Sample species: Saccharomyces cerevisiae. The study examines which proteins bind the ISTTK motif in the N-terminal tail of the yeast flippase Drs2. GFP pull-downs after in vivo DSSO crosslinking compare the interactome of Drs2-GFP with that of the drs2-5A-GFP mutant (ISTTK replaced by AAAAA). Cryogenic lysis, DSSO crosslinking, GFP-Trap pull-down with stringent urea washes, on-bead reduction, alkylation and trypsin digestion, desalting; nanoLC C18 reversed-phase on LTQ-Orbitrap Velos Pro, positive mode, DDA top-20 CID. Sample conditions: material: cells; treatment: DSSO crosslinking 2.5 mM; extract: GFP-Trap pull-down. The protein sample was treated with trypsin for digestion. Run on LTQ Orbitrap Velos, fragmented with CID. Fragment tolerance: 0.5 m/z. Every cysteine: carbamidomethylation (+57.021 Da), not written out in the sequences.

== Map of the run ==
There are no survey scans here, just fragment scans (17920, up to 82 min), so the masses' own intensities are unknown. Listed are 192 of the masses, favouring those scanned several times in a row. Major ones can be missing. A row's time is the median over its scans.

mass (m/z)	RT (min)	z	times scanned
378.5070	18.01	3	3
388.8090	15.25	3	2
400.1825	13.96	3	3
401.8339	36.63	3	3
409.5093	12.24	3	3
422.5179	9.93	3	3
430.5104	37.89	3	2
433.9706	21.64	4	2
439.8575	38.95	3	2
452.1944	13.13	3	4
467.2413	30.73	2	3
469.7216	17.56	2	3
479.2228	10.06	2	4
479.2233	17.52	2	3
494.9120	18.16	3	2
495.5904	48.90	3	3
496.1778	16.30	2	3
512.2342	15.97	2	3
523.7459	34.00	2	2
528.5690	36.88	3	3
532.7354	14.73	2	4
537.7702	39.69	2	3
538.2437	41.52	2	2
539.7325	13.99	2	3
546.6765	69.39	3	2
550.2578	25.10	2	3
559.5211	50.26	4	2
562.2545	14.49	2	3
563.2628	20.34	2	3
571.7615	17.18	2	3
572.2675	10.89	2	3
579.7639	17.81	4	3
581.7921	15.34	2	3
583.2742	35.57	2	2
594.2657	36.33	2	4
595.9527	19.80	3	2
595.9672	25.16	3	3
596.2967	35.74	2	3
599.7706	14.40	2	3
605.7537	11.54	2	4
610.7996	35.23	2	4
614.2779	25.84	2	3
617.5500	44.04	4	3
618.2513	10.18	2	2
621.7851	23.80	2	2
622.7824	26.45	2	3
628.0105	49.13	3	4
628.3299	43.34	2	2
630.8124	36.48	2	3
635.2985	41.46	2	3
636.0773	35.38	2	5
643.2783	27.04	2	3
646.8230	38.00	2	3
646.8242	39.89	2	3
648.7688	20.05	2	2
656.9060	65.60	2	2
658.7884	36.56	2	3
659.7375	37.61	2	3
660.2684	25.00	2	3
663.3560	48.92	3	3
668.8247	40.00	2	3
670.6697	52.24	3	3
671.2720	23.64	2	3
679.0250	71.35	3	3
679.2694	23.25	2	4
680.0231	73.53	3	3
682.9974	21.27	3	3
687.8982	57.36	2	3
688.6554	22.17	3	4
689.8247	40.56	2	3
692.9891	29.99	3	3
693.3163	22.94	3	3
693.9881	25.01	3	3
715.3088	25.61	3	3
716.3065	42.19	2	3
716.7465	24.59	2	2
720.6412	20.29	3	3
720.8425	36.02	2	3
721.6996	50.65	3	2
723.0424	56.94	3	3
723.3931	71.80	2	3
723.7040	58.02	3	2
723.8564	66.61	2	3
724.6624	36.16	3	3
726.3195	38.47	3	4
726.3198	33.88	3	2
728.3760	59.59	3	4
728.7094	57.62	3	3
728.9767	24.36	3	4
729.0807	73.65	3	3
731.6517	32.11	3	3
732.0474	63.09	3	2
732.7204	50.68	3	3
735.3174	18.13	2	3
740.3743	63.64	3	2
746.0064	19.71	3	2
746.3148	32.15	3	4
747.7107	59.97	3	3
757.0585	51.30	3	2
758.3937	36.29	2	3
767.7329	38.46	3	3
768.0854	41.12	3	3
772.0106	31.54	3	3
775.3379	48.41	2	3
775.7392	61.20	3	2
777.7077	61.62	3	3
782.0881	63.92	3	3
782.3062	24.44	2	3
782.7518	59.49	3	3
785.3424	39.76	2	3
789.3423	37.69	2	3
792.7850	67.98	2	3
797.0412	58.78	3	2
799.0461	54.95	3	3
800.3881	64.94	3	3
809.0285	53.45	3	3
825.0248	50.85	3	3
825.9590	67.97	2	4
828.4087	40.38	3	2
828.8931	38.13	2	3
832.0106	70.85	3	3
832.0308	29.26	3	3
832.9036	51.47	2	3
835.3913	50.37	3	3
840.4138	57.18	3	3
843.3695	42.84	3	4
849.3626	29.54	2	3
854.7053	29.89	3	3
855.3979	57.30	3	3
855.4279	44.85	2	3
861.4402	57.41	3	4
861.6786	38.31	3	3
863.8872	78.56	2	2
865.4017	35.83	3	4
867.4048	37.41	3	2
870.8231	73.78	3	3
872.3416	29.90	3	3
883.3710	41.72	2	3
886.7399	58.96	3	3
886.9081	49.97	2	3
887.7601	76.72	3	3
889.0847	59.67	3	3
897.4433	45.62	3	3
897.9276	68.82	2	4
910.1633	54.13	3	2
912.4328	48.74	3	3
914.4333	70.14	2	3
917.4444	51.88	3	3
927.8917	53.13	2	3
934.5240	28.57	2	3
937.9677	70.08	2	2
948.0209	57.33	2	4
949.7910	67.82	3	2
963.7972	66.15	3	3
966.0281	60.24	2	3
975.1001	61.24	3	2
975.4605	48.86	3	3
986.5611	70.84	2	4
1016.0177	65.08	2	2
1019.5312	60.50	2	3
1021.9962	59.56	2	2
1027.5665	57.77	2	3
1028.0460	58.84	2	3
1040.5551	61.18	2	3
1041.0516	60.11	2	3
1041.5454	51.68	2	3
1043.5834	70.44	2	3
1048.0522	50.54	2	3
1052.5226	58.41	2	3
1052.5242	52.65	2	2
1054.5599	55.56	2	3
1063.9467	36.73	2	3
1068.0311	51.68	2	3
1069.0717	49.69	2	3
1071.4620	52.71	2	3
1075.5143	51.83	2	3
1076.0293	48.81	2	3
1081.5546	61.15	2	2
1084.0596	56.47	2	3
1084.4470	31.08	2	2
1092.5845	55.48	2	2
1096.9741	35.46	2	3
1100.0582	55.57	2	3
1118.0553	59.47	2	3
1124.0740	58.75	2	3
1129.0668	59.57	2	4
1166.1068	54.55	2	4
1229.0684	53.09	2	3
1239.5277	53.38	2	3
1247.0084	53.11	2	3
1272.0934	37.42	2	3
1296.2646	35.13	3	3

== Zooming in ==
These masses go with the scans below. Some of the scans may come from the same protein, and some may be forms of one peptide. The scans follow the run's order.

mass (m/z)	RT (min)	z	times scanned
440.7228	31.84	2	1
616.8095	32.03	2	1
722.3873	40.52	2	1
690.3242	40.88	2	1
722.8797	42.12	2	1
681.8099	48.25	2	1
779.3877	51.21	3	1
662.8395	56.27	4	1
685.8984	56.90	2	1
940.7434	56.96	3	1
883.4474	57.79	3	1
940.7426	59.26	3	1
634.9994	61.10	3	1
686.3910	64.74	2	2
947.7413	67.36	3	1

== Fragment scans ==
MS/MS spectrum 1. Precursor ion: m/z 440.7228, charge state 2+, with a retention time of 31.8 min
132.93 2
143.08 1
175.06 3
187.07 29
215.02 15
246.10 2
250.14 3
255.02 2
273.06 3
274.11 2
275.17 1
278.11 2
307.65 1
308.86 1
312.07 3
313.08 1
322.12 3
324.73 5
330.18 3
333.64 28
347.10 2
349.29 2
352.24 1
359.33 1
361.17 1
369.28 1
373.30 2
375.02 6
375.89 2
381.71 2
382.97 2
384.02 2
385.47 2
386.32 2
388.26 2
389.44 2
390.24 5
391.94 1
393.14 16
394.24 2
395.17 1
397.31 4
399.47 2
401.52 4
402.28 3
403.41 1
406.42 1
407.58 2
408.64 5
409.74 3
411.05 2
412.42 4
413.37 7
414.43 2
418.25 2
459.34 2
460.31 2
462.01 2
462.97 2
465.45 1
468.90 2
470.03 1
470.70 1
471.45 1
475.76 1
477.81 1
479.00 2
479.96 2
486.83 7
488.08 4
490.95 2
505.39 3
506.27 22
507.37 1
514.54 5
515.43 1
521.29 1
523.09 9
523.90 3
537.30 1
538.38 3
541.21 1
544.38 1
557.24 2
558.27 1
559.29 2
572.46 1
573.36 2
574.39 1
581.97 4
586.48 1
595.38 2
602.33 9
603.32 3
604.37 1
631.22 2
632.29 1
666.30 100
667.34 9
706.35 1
Fragment assignments:
175.06	y1
322.12	y2
393.14	y3
506.27	y4
666.30	y5
333.64	y5^2
215.02	b2
488.08	b4
187.07	a2
347.10	a3
394.24	y3 13C
507.37	y4 13C
667.34	y5 13C
Candidate sequences:
1. TLCLAM(ox)R (0.99)
From: Phospholipid-transporting ATPase DRS2 (DRS2, P39524)

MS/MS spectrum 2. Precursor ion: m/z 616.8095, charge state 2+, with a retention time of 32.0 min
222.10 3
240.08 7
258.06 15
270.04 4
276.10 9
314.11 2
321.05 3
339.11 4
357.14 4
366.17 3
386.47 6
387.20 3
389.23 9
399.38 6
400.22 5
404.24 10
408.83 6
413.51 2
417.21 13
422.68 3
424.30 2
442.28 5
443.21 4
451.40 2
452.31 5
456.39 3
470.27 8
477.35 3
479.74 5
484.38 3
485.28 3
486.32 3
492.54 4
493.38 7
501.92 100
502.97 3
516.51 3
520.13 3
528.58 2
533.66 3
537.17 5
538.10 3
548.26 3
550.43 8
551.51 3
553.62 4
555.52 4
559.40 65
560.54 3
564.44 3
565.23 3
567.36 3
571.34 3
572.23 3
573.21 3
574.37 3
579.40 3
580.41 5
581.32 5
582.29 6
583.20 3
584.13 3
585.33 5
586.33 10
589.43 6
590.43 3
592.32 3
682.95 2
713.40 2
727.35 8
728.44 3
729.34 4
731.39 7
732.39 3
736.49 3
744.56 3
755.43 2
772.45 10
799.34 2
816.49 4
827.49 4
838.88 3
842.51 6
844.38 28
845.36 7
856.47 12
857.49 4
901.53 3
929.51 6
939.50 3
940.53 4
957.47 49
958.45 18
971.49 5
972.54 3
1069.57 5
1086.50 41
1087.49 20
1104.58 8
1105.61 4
Fragment assignments:
276.10	y2
389.23	y3
772.45	y6
901.53	y7
501.92	y8^2
559.40	y9^2
844.38	b7
957.47	b8
1086.50	b9
258.06	y2-18
755.43	y6-17
314.11	b3-18
939.50	b8-18
845.36	b7 13C
958.45	b8 13C
1087.49	b9 13C
Candidate sequences:
1. DDTERNLLEK (0.99)
From: Phospholipid-transporting ATPase DRS2 (DRS2, P39524)

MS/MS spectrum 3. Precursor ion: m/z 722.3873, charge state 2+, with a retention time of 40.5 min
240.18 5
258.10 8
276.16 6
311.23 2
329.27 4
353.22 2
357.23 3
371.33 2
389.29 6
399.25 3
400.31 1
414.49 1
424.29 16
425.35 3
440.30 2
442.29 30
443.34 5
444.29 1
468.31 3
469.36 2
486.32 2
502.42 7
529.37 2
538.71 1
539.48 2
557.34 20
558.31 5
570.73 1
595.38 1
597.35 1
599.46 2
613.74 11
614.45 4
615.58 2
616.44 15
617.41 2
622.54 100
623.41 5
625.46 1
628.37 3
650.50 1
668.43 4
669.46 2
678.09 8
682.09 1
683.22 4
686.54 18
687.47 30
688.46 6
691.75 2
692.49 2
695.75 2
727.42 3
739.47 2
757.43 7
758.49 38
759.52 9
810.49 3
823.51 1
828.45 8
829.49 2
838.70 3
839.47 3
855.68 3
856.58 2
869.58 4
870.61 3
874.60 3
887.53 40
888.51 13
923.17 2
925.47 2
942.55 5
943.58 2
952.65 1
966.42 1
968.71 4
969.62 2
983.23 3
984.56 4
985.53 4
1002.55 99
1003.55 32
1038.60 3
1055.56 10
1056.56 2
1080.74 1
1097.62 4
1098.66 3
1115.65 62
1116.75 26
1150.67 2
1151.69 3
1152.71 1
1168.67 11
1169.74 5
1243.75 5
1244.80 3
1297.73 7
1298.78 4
Fragment assignments:
276.16	y2
389.29	y3
502.42	y4
616.44	y5
687.47	y6
758.49	y7
887.53	y8
1002.55	y9
1115.65	y10
1243.75	y11
622.54	y11^2
329.27	b3
442.29	b4
557.34	b5
757.43	b7
828.45	b8
942.55	b9
1055.56	b10
1168.67	b11
1297.73	b12
258.10	y2-18
599.46	y5-17
869.58	y8-18
984.56	y9-18
1097.62	y10-18
678.09	y12-18^2
424.29	b4-18
668.43	b6-18
810.49	b8-18
925.47	b9-17
1038.60	b10-17
1151.69	b11-17
443.34	b4 13C
617.41	y5 13C
688.46	y6 13C
759.52	y7 13C
829.49	b8 13C
870.61	y8-18 13C
888.51	y8 13C
943.58	b9 13C
1003.55	y9 13C
1056.56	b10 13C
1116.75	y10 13C
1152.71	b11-17 13C
1169.74	b11 13C
1244.80	y11 13C
1298.78	b12 13C
Candidate sequences:
1. AEKLDEAANLIEK (0.99)
From: Phospholipid-transporting ATPase DRS2 (DRS2, P39524)

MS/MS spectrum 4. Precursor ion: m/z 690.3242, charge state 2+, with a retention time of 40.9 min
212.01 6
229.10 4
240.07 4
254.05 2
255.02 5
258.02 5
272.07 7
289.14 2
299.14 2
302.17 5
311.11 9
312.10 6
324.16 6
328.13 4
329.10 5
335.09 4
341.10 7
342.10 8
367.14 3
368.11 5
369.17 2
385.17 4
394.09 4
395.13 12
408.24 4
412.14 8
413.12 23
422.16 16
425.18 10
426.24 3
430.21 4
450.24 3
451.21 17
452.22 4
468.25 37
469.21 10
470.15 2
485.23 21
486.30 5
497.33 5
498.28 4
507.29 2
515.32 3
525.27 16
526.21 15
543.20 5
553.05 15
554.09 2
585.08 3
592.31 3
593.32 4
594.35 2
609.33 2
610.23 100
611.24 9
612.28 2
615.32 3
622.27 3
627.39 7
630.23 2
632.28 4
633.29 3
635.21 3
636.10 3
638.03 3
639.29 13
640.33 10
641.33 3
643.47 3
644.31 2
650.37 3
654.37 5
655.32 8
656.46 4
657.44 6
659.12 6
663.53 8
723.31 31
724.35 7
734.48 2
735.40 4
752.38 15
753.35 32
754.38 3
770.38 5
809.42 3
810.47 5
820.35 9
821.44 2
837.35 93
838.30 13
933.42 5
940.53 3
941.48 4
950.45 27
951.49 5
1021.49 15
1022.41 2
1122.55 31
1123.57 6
Fragment assignments:
335.09	y2
422.16	y3
610.23	y5
723.31	y6
837.35	y7
950.45	y8
1021.49	y9
1122.55	y10
258.02	b2
430.21	b4
543.20	b5
657.44	b6
770.38	b7
820.35	y7-17
933.42	y8-17
240.07	b2-18
341.10	b3-18
342.10	b3-17
412.14	b4-18
413.12	b4-17
525.27	b5-18
639.29	b6-18
752.38	b7-18
753.35	b7-17
809.42	b8-18
810.47	b8-17
940.53	b9-18
941.48	b9-17
515.32	a5
553.05	y4 or y10-18^2
611.24	y5 13C
724.35	y6 13C
754.38	b7-17 13C
821.44	y7-17 13C
838.30	y7 13C
951.49	y8 13C
1022.41	y9 13C
1123.57	y10 13C
Candidate sequences:
1. QETAINIGMSCR (0.99)
From: Phospholipid-transporting ATPase DRS2 (DRS2, P39524)

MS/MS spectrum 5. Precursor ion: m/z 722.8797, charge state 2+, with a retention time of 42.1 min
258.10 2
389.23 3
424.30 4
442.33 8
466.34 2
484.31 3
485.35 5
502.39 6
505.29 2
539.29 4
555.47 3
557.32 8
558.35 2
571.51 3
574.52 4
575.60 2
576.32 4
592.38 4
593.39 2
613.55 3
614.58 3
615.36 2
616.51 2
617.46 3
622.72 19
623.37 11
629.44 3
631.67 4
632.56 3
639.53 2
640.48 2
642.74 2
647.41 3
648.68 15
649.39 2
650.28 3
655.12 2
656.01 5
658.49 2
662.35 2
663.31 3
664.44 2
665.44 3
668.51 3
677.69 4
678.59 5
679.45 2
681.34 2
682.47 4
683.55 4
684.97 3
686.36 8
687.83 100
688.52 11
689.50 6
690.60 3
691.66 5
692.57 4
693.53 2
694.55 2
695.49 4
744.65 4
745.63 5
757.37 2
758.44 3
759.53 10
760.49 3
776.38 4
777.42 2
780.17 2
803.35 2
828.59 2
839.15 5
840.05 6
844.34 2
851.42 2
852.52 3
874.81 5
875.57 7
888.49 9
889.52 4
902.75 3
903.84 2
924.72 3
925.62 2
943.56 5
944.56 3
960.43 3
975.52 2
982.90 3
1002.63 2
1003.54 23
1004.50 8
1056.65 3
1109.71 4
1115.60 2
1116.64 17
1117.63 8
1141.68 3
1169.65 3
Compared with scan 3, the neutral mass is about 0.98 Da heavier. Shared peaks include scan 3's b4, b5, b7, y3, y4 and y11^2.
Fragment assignments:
389.23	y3
502.39	y4
617.46	y5
688.52	y6
759.53	y7
888.49	y8
1003.54	y9
1116.64	y10
622.72	y11^2
687.83	y12^2
442.33	b4
557.32	b5
686.36	b6
757.37	b7
943.56	b9
1056.65	b10
1169.65	b11
485.35	y4-17
424.30	b4-18
539.29	b5-18
558.35	b5 13C
689.50	y6 13C
760.49	y7 13C
889.52	y8 13C
944.56	b9 13C
1004.50	y9 13C
1117.63	y10 13C
Candidate sequences:
1. AEKLDEAAN(deam)LIEK (0.99)
From: Phospholipid-transporting ATPase DRS2 (DRS2, P39524)

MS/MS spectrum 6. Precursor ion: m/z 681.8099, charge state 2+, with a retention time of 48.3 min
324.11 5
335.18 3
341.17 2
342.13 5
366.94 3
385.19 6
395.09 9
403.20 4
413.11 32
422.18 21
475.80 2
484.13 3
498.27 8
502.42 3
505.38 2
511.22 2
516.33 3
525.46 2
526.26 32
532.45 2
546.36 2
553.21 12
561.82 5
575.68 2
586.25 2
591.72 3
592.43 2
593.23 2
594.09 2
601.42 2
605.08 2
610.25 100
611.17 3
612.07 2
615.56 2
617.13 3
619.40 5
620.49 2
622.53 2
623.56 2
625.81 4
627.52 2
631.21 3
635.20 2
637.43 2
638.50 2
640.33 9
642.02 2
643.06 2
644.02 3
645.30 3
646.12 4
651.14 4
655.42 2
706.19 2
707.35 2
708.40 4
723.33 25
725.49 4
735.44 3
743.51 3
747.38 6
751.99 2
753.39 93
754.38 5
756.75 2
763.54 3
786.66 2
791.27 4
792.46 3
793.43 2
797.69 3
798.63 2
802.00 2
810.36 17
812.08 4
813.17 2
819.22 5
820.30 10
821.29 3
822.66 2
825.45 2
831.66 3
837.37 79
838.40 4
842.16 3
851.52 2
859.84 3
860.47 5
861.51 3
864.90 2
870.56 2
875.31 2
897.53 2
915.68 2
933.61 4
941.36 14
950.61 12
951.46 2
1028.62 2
Relative to scan 4, the neutral mass is about 17.03 Da lighter. Shared peaks include that scan's y2, y3, y5, y6, y7 and y8. Moved by the same mass: that scan's b4 to 413.11, b5 to 526.26, b6 to 640.33, b7 to 753.39.
Fragment assignments:
335.18	y2
422.18	y3
553.21	y4
610.25	y5
723.33	y6
837.37	y7
950.61	y8
342.13	b3
413.11	b4
526.26	b5
640.33	b6
753.39	b7
810.36	b8
941.36	b9
593.23	y5-17
820.30	y7-17
324.11	b3-18
395.09	b4-18
735.44	b7-18
385.19	a4
498.27	a5
611.17	y5 13C
754.38	b7 13C
821.29	y7-17 13C
838.40	y7 13C
951.46	y8 13C
Candidate sequences:
1. (pyro)-QETAINIGMSCR (0.99)
From: Phospholipid-transporting ATPase DRS2 (DRS2, P39524)

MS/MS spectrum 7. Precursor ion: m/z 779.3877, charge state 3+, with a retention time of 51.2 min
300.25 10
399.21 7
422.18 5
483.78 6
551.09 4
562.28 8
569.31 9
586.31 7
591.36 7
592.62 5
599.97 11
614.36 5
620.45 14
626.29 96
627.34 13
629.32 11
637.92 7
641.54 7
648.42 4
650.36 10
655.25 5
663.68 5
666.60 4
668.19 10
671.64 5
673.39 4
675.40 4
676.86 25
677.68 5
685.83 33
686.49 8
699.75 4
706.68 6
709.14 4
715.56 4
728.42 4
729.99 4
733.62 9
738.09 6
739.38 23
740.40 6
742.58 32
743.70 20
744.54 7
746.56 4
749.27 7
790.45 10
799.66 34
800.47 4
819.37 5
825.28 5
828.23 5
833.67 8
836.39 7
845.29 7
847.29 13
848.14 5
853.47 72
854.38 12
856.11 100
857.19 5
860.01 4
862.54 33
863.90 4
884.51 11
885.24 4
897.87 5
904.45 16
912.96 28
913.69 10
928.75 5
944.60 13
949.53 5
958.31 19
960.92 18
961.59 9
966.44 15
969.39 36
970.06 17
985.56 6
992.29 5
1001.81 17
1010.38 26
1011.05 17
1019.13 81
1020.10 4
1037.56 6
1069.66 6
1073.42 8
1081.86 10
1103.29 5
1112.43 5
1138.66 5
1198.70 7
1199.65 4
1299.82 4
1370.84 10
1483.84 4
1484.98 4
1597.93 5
Fragment assignments:
422.18	y3
569.31	y4
626.29	y5
739.38	y6
853.47	y7
966.44	y8
1037.56	y9
1138.66	y10
862.54	y15^2
912.96	y16^2
969.39	y17^2
1019.13	y18^2
300.25	b2
399.21	b3
1069.66	b9
1198.70	b10
599.97	b10^2
1299.82	b11
650.36	b11^2
1370.84	b12
685.83	b12^2
1483.84	b13
742.58	b13^2
1597.93	b14
799.66	b14^2
856.11	b15^2
884.51	b16^2
958.31	b17^2
1001.81	b18^2
1081.86	b19^2
836.39	y7-17
676.86	b12-18^2
733.62	b13-18^2
790.45	b14-18^2
847.29	b15-18^2
1010.38	y18-18^2 or y18-17^2
627.34	y5 13C
740.40	y6 13C
854.38	y7 13C
1199.65	b10 13C
1484.98	b13 13C
Candidate sequences:
1. IWVLTGDRQETAINIGM(ox)SCR (0.99)
From: Phospholipid-transporting ATPase DRS2 (DRS2, P39524)

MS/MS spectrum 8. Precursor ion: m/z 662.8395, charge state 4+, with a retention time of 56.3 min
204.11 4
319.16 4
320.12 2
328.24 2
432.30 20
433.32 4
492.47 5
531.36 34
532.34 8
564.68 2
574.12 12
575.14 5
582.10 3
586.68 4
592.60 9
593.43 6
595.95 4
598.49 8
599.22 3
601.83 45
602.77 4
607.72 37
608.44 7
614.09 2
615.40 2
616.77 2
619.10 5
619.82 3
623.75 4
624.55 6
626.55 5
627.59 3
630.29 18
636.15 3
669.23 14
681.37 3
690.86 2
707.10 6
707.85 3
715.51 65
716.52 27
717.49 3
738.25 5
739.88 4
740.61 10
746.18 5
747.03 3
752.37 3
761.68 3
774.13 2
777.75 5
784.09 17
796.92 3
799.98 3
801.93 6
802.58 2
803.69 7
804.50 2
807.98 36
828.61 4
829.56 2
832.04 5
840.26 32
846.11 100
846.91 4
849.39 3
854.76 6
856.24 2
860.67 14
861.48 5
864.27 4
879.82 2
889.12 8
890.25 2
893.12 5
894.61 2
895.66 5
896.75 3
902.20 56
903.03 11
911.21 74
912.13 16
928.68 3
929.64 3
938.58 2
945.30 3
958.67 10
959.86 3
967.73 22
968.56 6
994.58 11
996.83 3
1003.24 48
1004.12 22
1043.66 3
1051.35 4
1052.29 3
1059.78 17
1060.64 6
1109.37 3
Fragment assignments:
204.11	y2
319.16	y3
432.30	y4
531.36	y5
715.51	y7
828.61	y8
929.64	y9
1043.66	y10
807.98	y15^2
784.09	y21^3
846.11	y23^3
860.67	b15^2
574.12	b15^3
911.21	b16^2
607.72	b16^3
967.73	b17^2
1003.24	b18^2
669.23	b18^3
1059.78	b19^2
902.20	b16-18^2
958.67	b17-18^2
433.32	y4 13C
532.34	y5 13C
716.52	y7 13C
829.56	y8 13C
Candidate sequences:
1. IN(deam)ALNEHQLSTHDMNTLALVIDGK (0.55)
2. INALN(deam)EHQLSTHDMNTLALVIDGK (0.30)
3. INALNEHQ(deam)LSTHDMNTLALVIDGK (0.10)
From: Phospholipid-transporting ATPase DRS2 (DRS2, P39524)

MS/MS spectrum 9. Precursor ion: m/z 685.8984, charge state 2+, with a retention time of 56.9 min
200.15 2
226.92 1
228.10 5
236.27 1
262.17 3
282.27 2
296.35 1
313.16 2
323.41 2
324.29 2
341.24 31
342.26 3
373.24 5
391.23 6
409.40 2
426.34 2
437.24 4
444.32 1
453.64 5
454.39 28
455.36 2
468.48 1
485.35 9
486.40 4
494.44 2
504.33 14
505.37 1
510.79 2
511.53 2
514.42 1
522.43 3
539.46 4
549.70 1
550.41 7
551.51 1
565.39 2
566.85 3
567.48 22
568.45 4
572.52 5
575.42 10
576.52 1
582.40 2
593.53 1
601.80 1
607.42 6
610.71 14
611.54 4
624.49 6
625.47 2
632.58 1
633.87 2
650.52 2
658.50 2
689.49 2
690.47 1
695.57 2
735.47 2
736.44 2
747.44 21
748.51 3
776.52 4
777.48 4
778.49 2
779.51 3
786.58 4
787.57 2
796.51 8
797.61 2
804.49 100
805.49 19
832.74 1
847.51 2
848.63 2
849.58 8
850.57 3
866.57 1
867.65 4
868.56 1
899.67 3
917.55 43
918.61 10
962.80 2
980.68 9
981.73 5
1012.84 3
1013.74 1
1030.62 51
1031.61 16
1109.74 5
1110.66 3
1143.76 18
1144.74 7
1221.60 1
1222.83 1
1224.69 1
Fragment assignments:
262.17	y2
391.23	y3
504.33	y4
575.42	y5
747.44	y7
804.49	y8
917.55	y9
1030.62	y10
1143.76	y11
572.52	y11^2
228.10	b2
341.24	b3
454.39	b4
567.48	b5
624.49	b6
695.57	b7
796.51	b8
867.65	b9
980.68	b10
1109.74	b11
373.24	y3-18
323.41	b3-18
437.24	b4-17
550.41	b5-17
607.42	b6-17
779.51	b8-17
849.58	b9-18
200.15	a2
426.34	a4
539.46	a5
455.36	b4 13C
505.37	y4 13C
551.51	b5-17 13C
568.45	b5 13C
576.52	y5 13C
625.47	b6 13C
748.51	y7 13C
797.61	b8 13C
805.49	y8 13C
868.56	b9 13C
918.61	y9 13C
981.73	b10 13C
1031.61	y10 13C
1110.66	b11 13C
1144.74	y11 13C
Candidate sequences:
1. NLILIGATAIEDK (0.99)
From: Phospholipid-transporting ATPase DRS2 (DRS2, P39524)

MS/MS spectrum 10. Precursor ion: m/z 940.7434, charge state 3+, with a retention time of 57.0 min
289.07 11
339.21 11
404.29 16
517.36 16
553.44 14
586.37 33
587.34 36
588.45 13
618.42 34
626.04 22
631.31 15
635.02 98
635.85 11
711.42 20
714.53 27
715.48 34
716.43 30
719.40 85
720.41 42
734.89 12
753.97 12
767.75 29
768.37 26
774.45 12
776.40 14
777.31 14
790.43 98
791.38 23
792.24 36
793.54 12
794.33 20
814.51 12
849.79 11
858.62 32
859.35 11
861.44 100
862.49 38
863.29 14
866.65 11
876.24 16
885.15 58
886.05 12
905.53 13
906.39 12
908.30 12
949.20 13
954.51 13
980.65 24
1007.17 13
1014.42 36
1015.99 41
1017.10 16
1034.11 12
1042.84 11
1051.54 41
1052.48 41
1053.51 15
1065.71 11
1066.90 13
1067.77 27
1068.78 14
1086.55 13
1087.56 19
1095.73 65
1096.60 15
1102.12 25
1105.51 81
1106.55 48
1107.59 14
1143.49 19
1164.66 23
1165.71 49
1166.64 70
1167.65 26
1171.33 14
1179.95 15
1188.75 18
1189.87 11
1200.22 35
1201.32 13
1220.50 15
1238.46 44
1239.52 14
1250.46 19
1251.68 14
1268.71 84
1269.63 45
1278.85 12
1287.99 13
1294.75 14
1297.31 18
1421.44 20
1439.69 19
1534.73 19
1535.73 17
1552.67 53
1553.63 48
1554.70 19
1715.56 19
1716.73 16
Fragment assignments:
289.07	y2
404.29	y3
517.36	y4
618.42	y5
719.40	y6
790.43	y7
861.44	y8
1105.51	y10
553.44	y10^2
1268.71	y11
635.02	y11^2
734.89	y13^2
792.24	y14^2
885.15	y15^2
1014.42	y17^2
1095.73	y18^2
1188.75	y20^2
631.31	b6
794.33	b7
1238.46	b10
1439.69	b12
1552.67	b13
858.62	b14^2
980.65	b16^2
1015.99	b17^2
1051.54	b18^2
1102.12	b19^2
1087.56	y10-18
1086.55	y18-18^2
1220.50	b10-18
711.42	b12-18^2
1007.17	b17-18^2
1143.49	b20-18^2
1200.22	b21-18^2
791.38	y7 13C
862.49	y8 13C
1106.55	y10 13C
1239.52	b10 13C
1269.63	y11 13C
1553.63	b13 13C
Candidate sequences:
1. DISEGEYEEWNSIYN(deam)EAATTLDNR (0.95)
From: Phospholipid-transporting ATPase DRS2 (DRS2, P39524)

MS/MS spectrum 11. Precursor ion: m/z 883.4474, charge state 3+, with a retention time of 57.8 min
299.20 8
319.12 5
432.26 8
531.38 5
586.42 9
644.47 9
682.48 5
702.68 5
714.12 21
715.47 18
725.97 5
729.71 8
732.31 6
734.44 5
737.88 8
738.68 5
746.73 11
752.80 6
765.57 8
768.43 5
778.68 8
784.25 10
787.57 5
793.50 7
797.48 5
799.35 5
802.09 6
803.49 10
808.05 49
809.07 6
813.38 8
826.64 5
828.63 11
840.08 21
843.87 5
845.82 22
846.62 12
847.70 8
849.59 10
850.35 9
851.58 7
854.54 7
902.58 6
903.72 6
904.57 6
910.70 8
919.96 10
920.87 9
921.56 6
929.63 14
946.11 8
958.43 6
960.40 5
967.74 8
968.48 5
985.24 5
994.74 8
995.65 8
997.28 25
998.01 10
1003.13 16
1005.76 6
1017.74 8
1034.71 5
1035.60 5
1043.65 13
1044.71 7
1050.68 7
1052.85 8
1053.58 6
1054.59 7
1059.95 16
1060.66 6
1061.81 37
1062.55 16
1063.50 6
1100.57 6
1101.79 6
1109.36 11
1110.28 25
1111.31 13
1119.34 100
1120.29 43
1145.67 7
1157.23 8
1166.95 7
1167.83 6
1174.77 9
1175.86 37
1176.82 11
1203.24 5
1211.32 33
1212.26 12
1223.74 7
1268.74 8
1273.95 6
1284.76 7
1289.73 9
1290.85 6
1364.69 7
Fragment assignments:
319.12	y3
432.26	y4
531.38	y5
644.47	y6
715.47	y7
828.63	y8
929.63	y9
1043.65	y10
1174.77	y11
1289.73	y12
714.12	y13^2
997.28	y18^2
1061.81	y19^2
1119.34	y20^2
746.73	y20^3
1175.86	y21^2
784.25	y21^3
1211.32	y22^2
299.20	b3
793.50	b7
921.56	b8
1034.71	b9
737.88	b13^2
803.49	b14^2
967.74	b17^2
1003.13	b18^2
1059.95	b19^2
1109.36	b20^2
1110.28	y20-18^2
808.05	y15^2 or y22^3
1044.71	y10 13C
1290.85	y12 13C
Candidate sequences:
1. INALN(deam)EHQLSTHDMNTLALVIDGK (0.80)
2. INALNEHQ(deam)LSTHDMNTLALVIDGK (0.10)
From: Phospholipid-transporting ATPase DRS2 (DRS2, P39524)

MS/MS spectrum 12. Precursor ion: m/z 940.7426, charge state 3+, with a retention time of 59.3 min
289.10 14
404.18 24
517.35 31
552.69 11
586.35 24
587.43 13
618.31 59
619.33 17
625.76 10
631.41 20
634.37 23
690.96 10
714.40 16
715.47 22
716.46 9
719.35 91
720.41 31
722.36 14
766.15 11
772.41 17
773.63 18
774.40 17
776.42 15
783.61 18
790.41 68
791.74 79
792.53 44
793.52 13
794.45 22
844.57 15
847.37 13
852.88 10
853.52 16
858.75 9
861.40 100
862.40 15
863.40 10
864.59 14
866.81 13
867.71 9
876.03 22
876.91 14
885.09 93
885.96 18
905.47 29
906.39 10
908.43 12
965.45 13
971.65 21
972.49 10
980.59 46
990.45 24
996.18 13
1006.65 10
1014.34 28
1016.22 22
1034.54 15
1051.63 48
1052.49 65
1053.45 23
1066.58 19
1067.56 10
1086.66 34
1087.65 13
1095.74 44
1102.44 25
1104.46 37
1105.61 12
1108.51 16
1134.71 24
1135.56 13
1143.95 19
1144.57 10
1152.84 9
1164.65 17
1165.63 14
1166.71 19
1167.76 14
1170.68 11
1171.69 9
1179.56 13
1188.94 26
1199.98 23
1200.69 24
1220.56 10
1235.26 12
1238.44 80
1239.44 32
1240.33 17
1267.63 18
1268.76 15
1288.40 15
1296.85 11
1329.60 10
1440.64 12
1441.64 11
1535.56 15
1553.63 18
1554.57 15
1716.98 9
Same precursor as scan 10, but 2 min later. A modification may sit on another residue here, which would move the fragments between the two sites. Shared peaks include scan 10's y3, y4, y5, y6, y7, y8, y15^2 and y18^2.
Fragment assignments:
289.10	y2
404.18	y3
517.35	y4
618.31	y5
719.35	y6
790.41	y7
861.40	y8
990.45	y9
1104.46	y10
1267.63	y11
634.37	y11^2
690.96	y12^2
791.74	y14^2
885.09	y15^2
1095.74	y18^2
1296.85	y22^2
794.45	b7
1052.49	b9
1238.44	b10
1440.64	b12
1553.63	b13
858.75	b14^2
980.59	b16^2
1016.22	b17^2
1051.63	b18^2
1102.44	b19^2
772.41	y7-18
1086.66	y18-18^2
1535.56	b13-18
1199.98	b21-18^2
619.33	y5 13C
720.41	y6 13C
862.40	y8 13C
1053.45	b9 13C
1105.61	y10 13C
1239.44	b10 13C
1268.76	y11 13C
1441.64	b12 13C
1554.57	b13 13C
Candidate sequences:
1. DISEGEYEEWN(deam)SIYNEAATTLDNR (0.95)
From: Phospholipid-transporting ATPase DRS2 (DRS2, P39524)

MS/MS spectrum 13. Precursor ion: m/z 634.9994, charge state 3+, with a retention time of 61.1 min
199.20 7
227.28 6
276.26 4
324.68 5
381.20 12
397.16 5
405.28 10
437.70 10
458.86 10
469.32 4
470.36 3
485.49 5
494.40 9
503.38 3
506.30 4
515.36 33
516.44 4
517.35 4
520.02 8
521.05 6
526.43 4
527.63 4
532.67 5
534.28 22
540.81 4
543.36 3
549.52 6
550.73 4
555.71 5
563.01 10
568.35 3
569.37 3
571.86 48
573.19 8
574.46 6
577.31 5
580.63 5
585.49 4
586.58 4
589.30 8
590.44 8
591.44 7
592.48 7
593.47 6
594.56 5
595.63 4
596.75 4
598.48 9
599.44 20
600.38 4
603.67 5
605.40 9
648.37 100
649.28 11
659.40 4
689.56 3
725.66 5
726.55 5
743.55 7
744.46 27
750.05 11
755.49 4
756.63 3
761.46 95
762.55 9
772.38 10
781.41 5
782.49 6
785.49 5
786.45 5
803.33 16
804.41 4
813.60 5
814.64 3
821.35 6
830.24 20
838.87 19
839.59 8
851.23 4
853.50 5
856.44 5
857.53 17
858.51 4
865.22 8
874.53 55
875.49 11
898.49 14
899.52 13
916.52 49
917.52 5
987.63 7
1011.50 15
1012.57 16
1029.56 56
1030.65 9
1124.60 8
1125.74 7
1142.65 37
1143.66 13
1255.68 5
Fragment assignments:
276.26	y2
405.28	y3
534.28	y4
648.37	y5
761.46	y6
381.20	y6^2
874.53	y7
437.70	y7^2
987.63	y8
494.40	y8^2
838.87	y14^2
227.28	b2
803.33	b7
916.52	b8
458.86	b8^2
1029.56	b9
515.36	b9^2
1142.65	b10
571.86	b10^2
1255.68	b11
750.05	b13^2
865.22	b15^2
744.46	y6-17
857.53	y7-17
898.49	b8-18
1012.57	b9-17
1124.60	b10-18
563.01	b10-18^2
199.20	a2
649.28	y5 13C
762.55	y6 13C
804.41	b7 13C
858.51	y7-17 13C
875.49	y7 13C
917.52	b8 13C
1030.65	b9 13C
1125.74	b10-18 13C
1143.66	b10 13C
Candidate sequences:
1. LLSEDMNLLIINEETR (0.99)
From: Phospholipid-transporting ATPase DRS2 (DRS2, P39524)

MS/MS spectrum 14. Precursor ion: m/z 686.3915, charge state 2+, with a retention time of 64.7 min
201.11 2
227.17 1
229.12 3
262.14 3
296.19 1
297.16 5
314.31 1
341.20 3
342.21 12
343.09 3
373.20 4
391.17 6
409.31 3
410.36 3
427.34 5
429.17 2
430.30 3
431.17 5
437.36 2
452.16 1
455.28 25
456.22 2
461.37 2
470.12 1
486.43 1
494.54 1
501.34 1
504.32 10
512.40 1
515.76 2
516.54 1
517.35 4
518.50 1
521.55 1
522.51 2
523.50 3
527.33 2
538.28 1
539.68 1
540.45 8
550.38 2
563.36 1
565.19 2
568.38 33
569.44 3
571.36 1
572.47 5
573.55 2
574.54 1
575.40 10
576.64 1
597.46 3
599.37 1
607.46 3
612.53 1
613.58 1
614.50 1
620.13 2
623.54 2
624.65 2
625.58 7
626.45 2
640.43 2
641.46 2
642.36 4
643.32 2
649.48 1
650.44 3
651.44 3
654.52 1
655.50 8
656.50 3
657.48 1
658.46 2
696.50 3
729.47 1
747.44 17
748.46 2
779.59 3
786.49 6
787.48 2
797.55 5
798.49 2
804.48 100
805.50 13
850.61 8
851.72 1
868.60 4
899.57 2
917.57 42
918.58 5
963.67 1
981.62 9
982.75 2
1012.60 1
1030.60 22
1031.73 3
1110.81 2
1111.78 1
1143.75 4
Compared with scan 9, the neutral mass is about 0.99 Da heavier. Recurring here: scan 9's y4, y5, y7, y8, y9, y10, y11 and y11^2.
Fragment assignments:
262.14	y2
391.17	y3
504.32	y4
575.40	y5
747.44	y7
804.48	y8
917.57	y9
1030.60	y10
1143.75	y11
572.47	y11^2
229.12	b2
342.21	b3
455.28	b4
568.38	b5
625.58	b6
696.50	b7
797.55	b8
868.60	b9
981.62	b10
1110.81	b11
373.20	y3-18
658.46	y6-18
786.49	y8-18
437.36	b4-18
550.38	b5-18
607.46	b6-18
779.59	b8-18
850.61	b9-18
201.11	a2
427.34	a4
540.45	a5
597.46	a6
456.22	b4 13C
569.44	b5 13C
626.45	b6 13C
748.46	y7 13C
798.49	b8 13C
805.50	y8 13C
851.72	b9-18 13C
918.58	y9 13C
982.75	b10 13C
1031.73	y10 13C
1111.78	b11 13C
Candidate sequences:
1. N(deam)LILIGATAIEDK (0.99)
From: Phospholipid-transporting ATPase DRS2 (DRS2, P39524)

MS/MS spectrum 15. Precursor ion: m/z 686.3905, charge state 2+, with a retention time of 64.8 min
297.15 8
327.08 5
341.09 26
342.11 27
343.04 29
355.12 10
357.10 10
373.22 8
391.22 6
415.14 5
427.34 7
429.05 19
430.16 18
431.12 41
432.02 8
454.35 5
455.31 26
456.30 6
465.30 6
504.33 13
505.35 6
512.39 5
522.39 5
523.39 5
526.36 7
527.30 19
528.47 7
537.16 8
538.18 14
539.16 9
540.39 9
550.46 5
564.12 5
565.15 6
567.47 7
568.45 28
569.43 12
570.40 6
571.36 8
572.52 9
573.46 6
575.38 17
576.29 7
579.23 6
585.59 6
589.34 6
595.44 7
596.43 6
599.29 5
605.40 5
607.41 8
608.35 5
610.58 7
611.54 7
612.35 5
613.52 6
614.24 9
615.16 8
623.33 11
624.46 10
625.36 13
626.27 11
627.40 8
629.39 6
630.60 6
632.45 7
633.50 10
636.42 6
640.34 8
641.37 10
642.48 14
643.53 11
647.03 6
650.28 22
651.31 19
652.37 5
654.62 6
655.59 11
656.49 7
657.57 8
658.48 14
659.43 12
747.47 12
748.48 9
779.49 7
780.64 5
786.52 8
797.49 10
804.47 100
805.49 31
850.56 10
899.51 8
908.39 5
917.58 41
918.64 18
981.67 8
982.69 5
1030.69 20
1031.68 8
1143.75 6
Same precursor as scan 14 and at about the same time. The peaks in common include that scan's y4, y5, y7, y8, y9, y10, y11 and y11^2.
Fragment assignments:
391.22	y3
504.33	y4
575.38	y5
747.47	y7
804.47	y8
917.58	y9
1030.69	y10
1143.75	y11
572.52	y11^2
455.31	b4
568.45	b5
625.36	b6
797.49	b8
981.67	b10
373.22	y3-18
786.52	y8-18
899.51	y9-18
550.46	b5-18
607.41	b6-18
779.49	b8-18
850.56	b9-18
427.34	a4
540.39	a5
456.30	b4 13C
505.35	y4 13C
569.43	b5 13C
576.29	y5 13C
805.49	y8 13C
918.64	y9 13C
982.69	b10 13C
1031.68	y10 13C
Candidate sequences:
1. N(deam)LILIGATAIEDK (0.95)
From: Phospholipid-transporting ATPase DRS2 (DRS2, P39524)

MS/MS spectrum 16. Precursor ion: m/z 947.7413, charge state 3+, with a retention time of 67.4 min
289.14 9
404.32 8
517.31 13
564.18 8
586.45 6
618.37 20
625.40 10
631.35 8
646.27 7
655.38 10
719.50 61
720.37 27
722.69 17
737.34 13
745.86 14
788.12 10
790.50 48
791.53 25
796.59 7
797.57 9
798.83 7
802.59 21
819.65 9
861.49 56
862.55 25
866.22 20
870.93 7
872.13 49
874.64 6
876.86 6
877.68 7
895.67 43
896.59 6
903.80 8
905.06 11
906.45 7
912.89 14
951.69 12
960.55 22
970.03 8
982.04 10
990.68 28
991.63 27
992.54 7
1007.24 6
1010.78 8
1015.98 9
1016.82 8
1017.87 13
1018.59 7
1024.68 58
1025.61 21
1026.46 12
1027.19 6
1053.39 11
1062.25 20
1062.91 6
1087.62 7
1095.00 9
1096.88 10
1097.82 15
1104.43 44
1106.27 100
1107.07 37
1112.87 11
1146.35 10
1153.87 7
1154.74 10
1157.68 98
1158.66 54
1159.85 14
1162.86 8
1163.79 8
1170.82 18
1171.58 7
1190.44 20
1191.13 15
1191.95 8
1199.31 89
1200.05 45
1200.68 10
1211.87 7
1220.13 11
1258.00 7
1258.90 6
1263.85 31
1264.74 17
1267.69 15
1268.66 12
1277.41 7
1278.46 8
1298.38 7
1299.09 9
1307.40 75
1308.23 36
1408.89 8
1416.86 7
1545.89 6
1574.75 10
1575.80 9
Fragment assignments: no ion series assigned
Candidate sequences: unknown

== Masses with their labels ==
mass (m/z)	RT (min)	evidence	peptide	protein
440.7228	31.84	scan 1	TLCLAM(ox)R	DRS2
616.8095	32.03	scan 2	DDTERNLLEK	DRS2
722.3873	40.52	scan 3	AEKLDEAANLIEK	DRS2
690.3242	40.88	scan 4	QETAINIGMSCR	DRS2
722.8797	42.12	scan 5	AEKLDEAAN(deam)LIEK	DRS2
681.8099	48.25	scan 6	(pyro)-QETAINIGMSCR	DRS2
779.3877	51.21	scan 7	IWVLTGDRQETAINIGM(ox)SCR	DRS2
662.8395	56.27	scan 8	IN(deam)ALNEHQLSTHDMNTLALVIDGK (site uncertain)	DRS2
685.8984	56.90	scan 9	NLILIGATAIEDK	DRS2
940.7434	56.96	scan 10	DISEGEYEEWNSIYN(deam)EAATTLDNR	DRS2
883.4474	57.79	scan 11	INALN(deam)EHQLSTHDMNTLALVIDGK (site uncertain)	DRS2
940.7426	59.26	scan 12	DISEGEYEEWN(deam)SIYNEAATTLDNR	DRS2
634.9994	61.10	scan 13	LLSEDMNLLIINEETR	DRS2
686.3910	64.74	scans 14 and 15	N(deam)LILIGATAIEDK	DRS2
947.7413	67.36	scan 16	unlabelled	-

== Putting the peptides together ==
- Scans 1, 2, 3, 4, 5, 6, 7, 8, 9, 10, 11, 12, 13, 14 and 15: 9 peptides of Phospholipid-transporting ATPase DRS2 (DRS2, P39524). These scans cover residues 756-812 and 831-900 of its 1355 residues.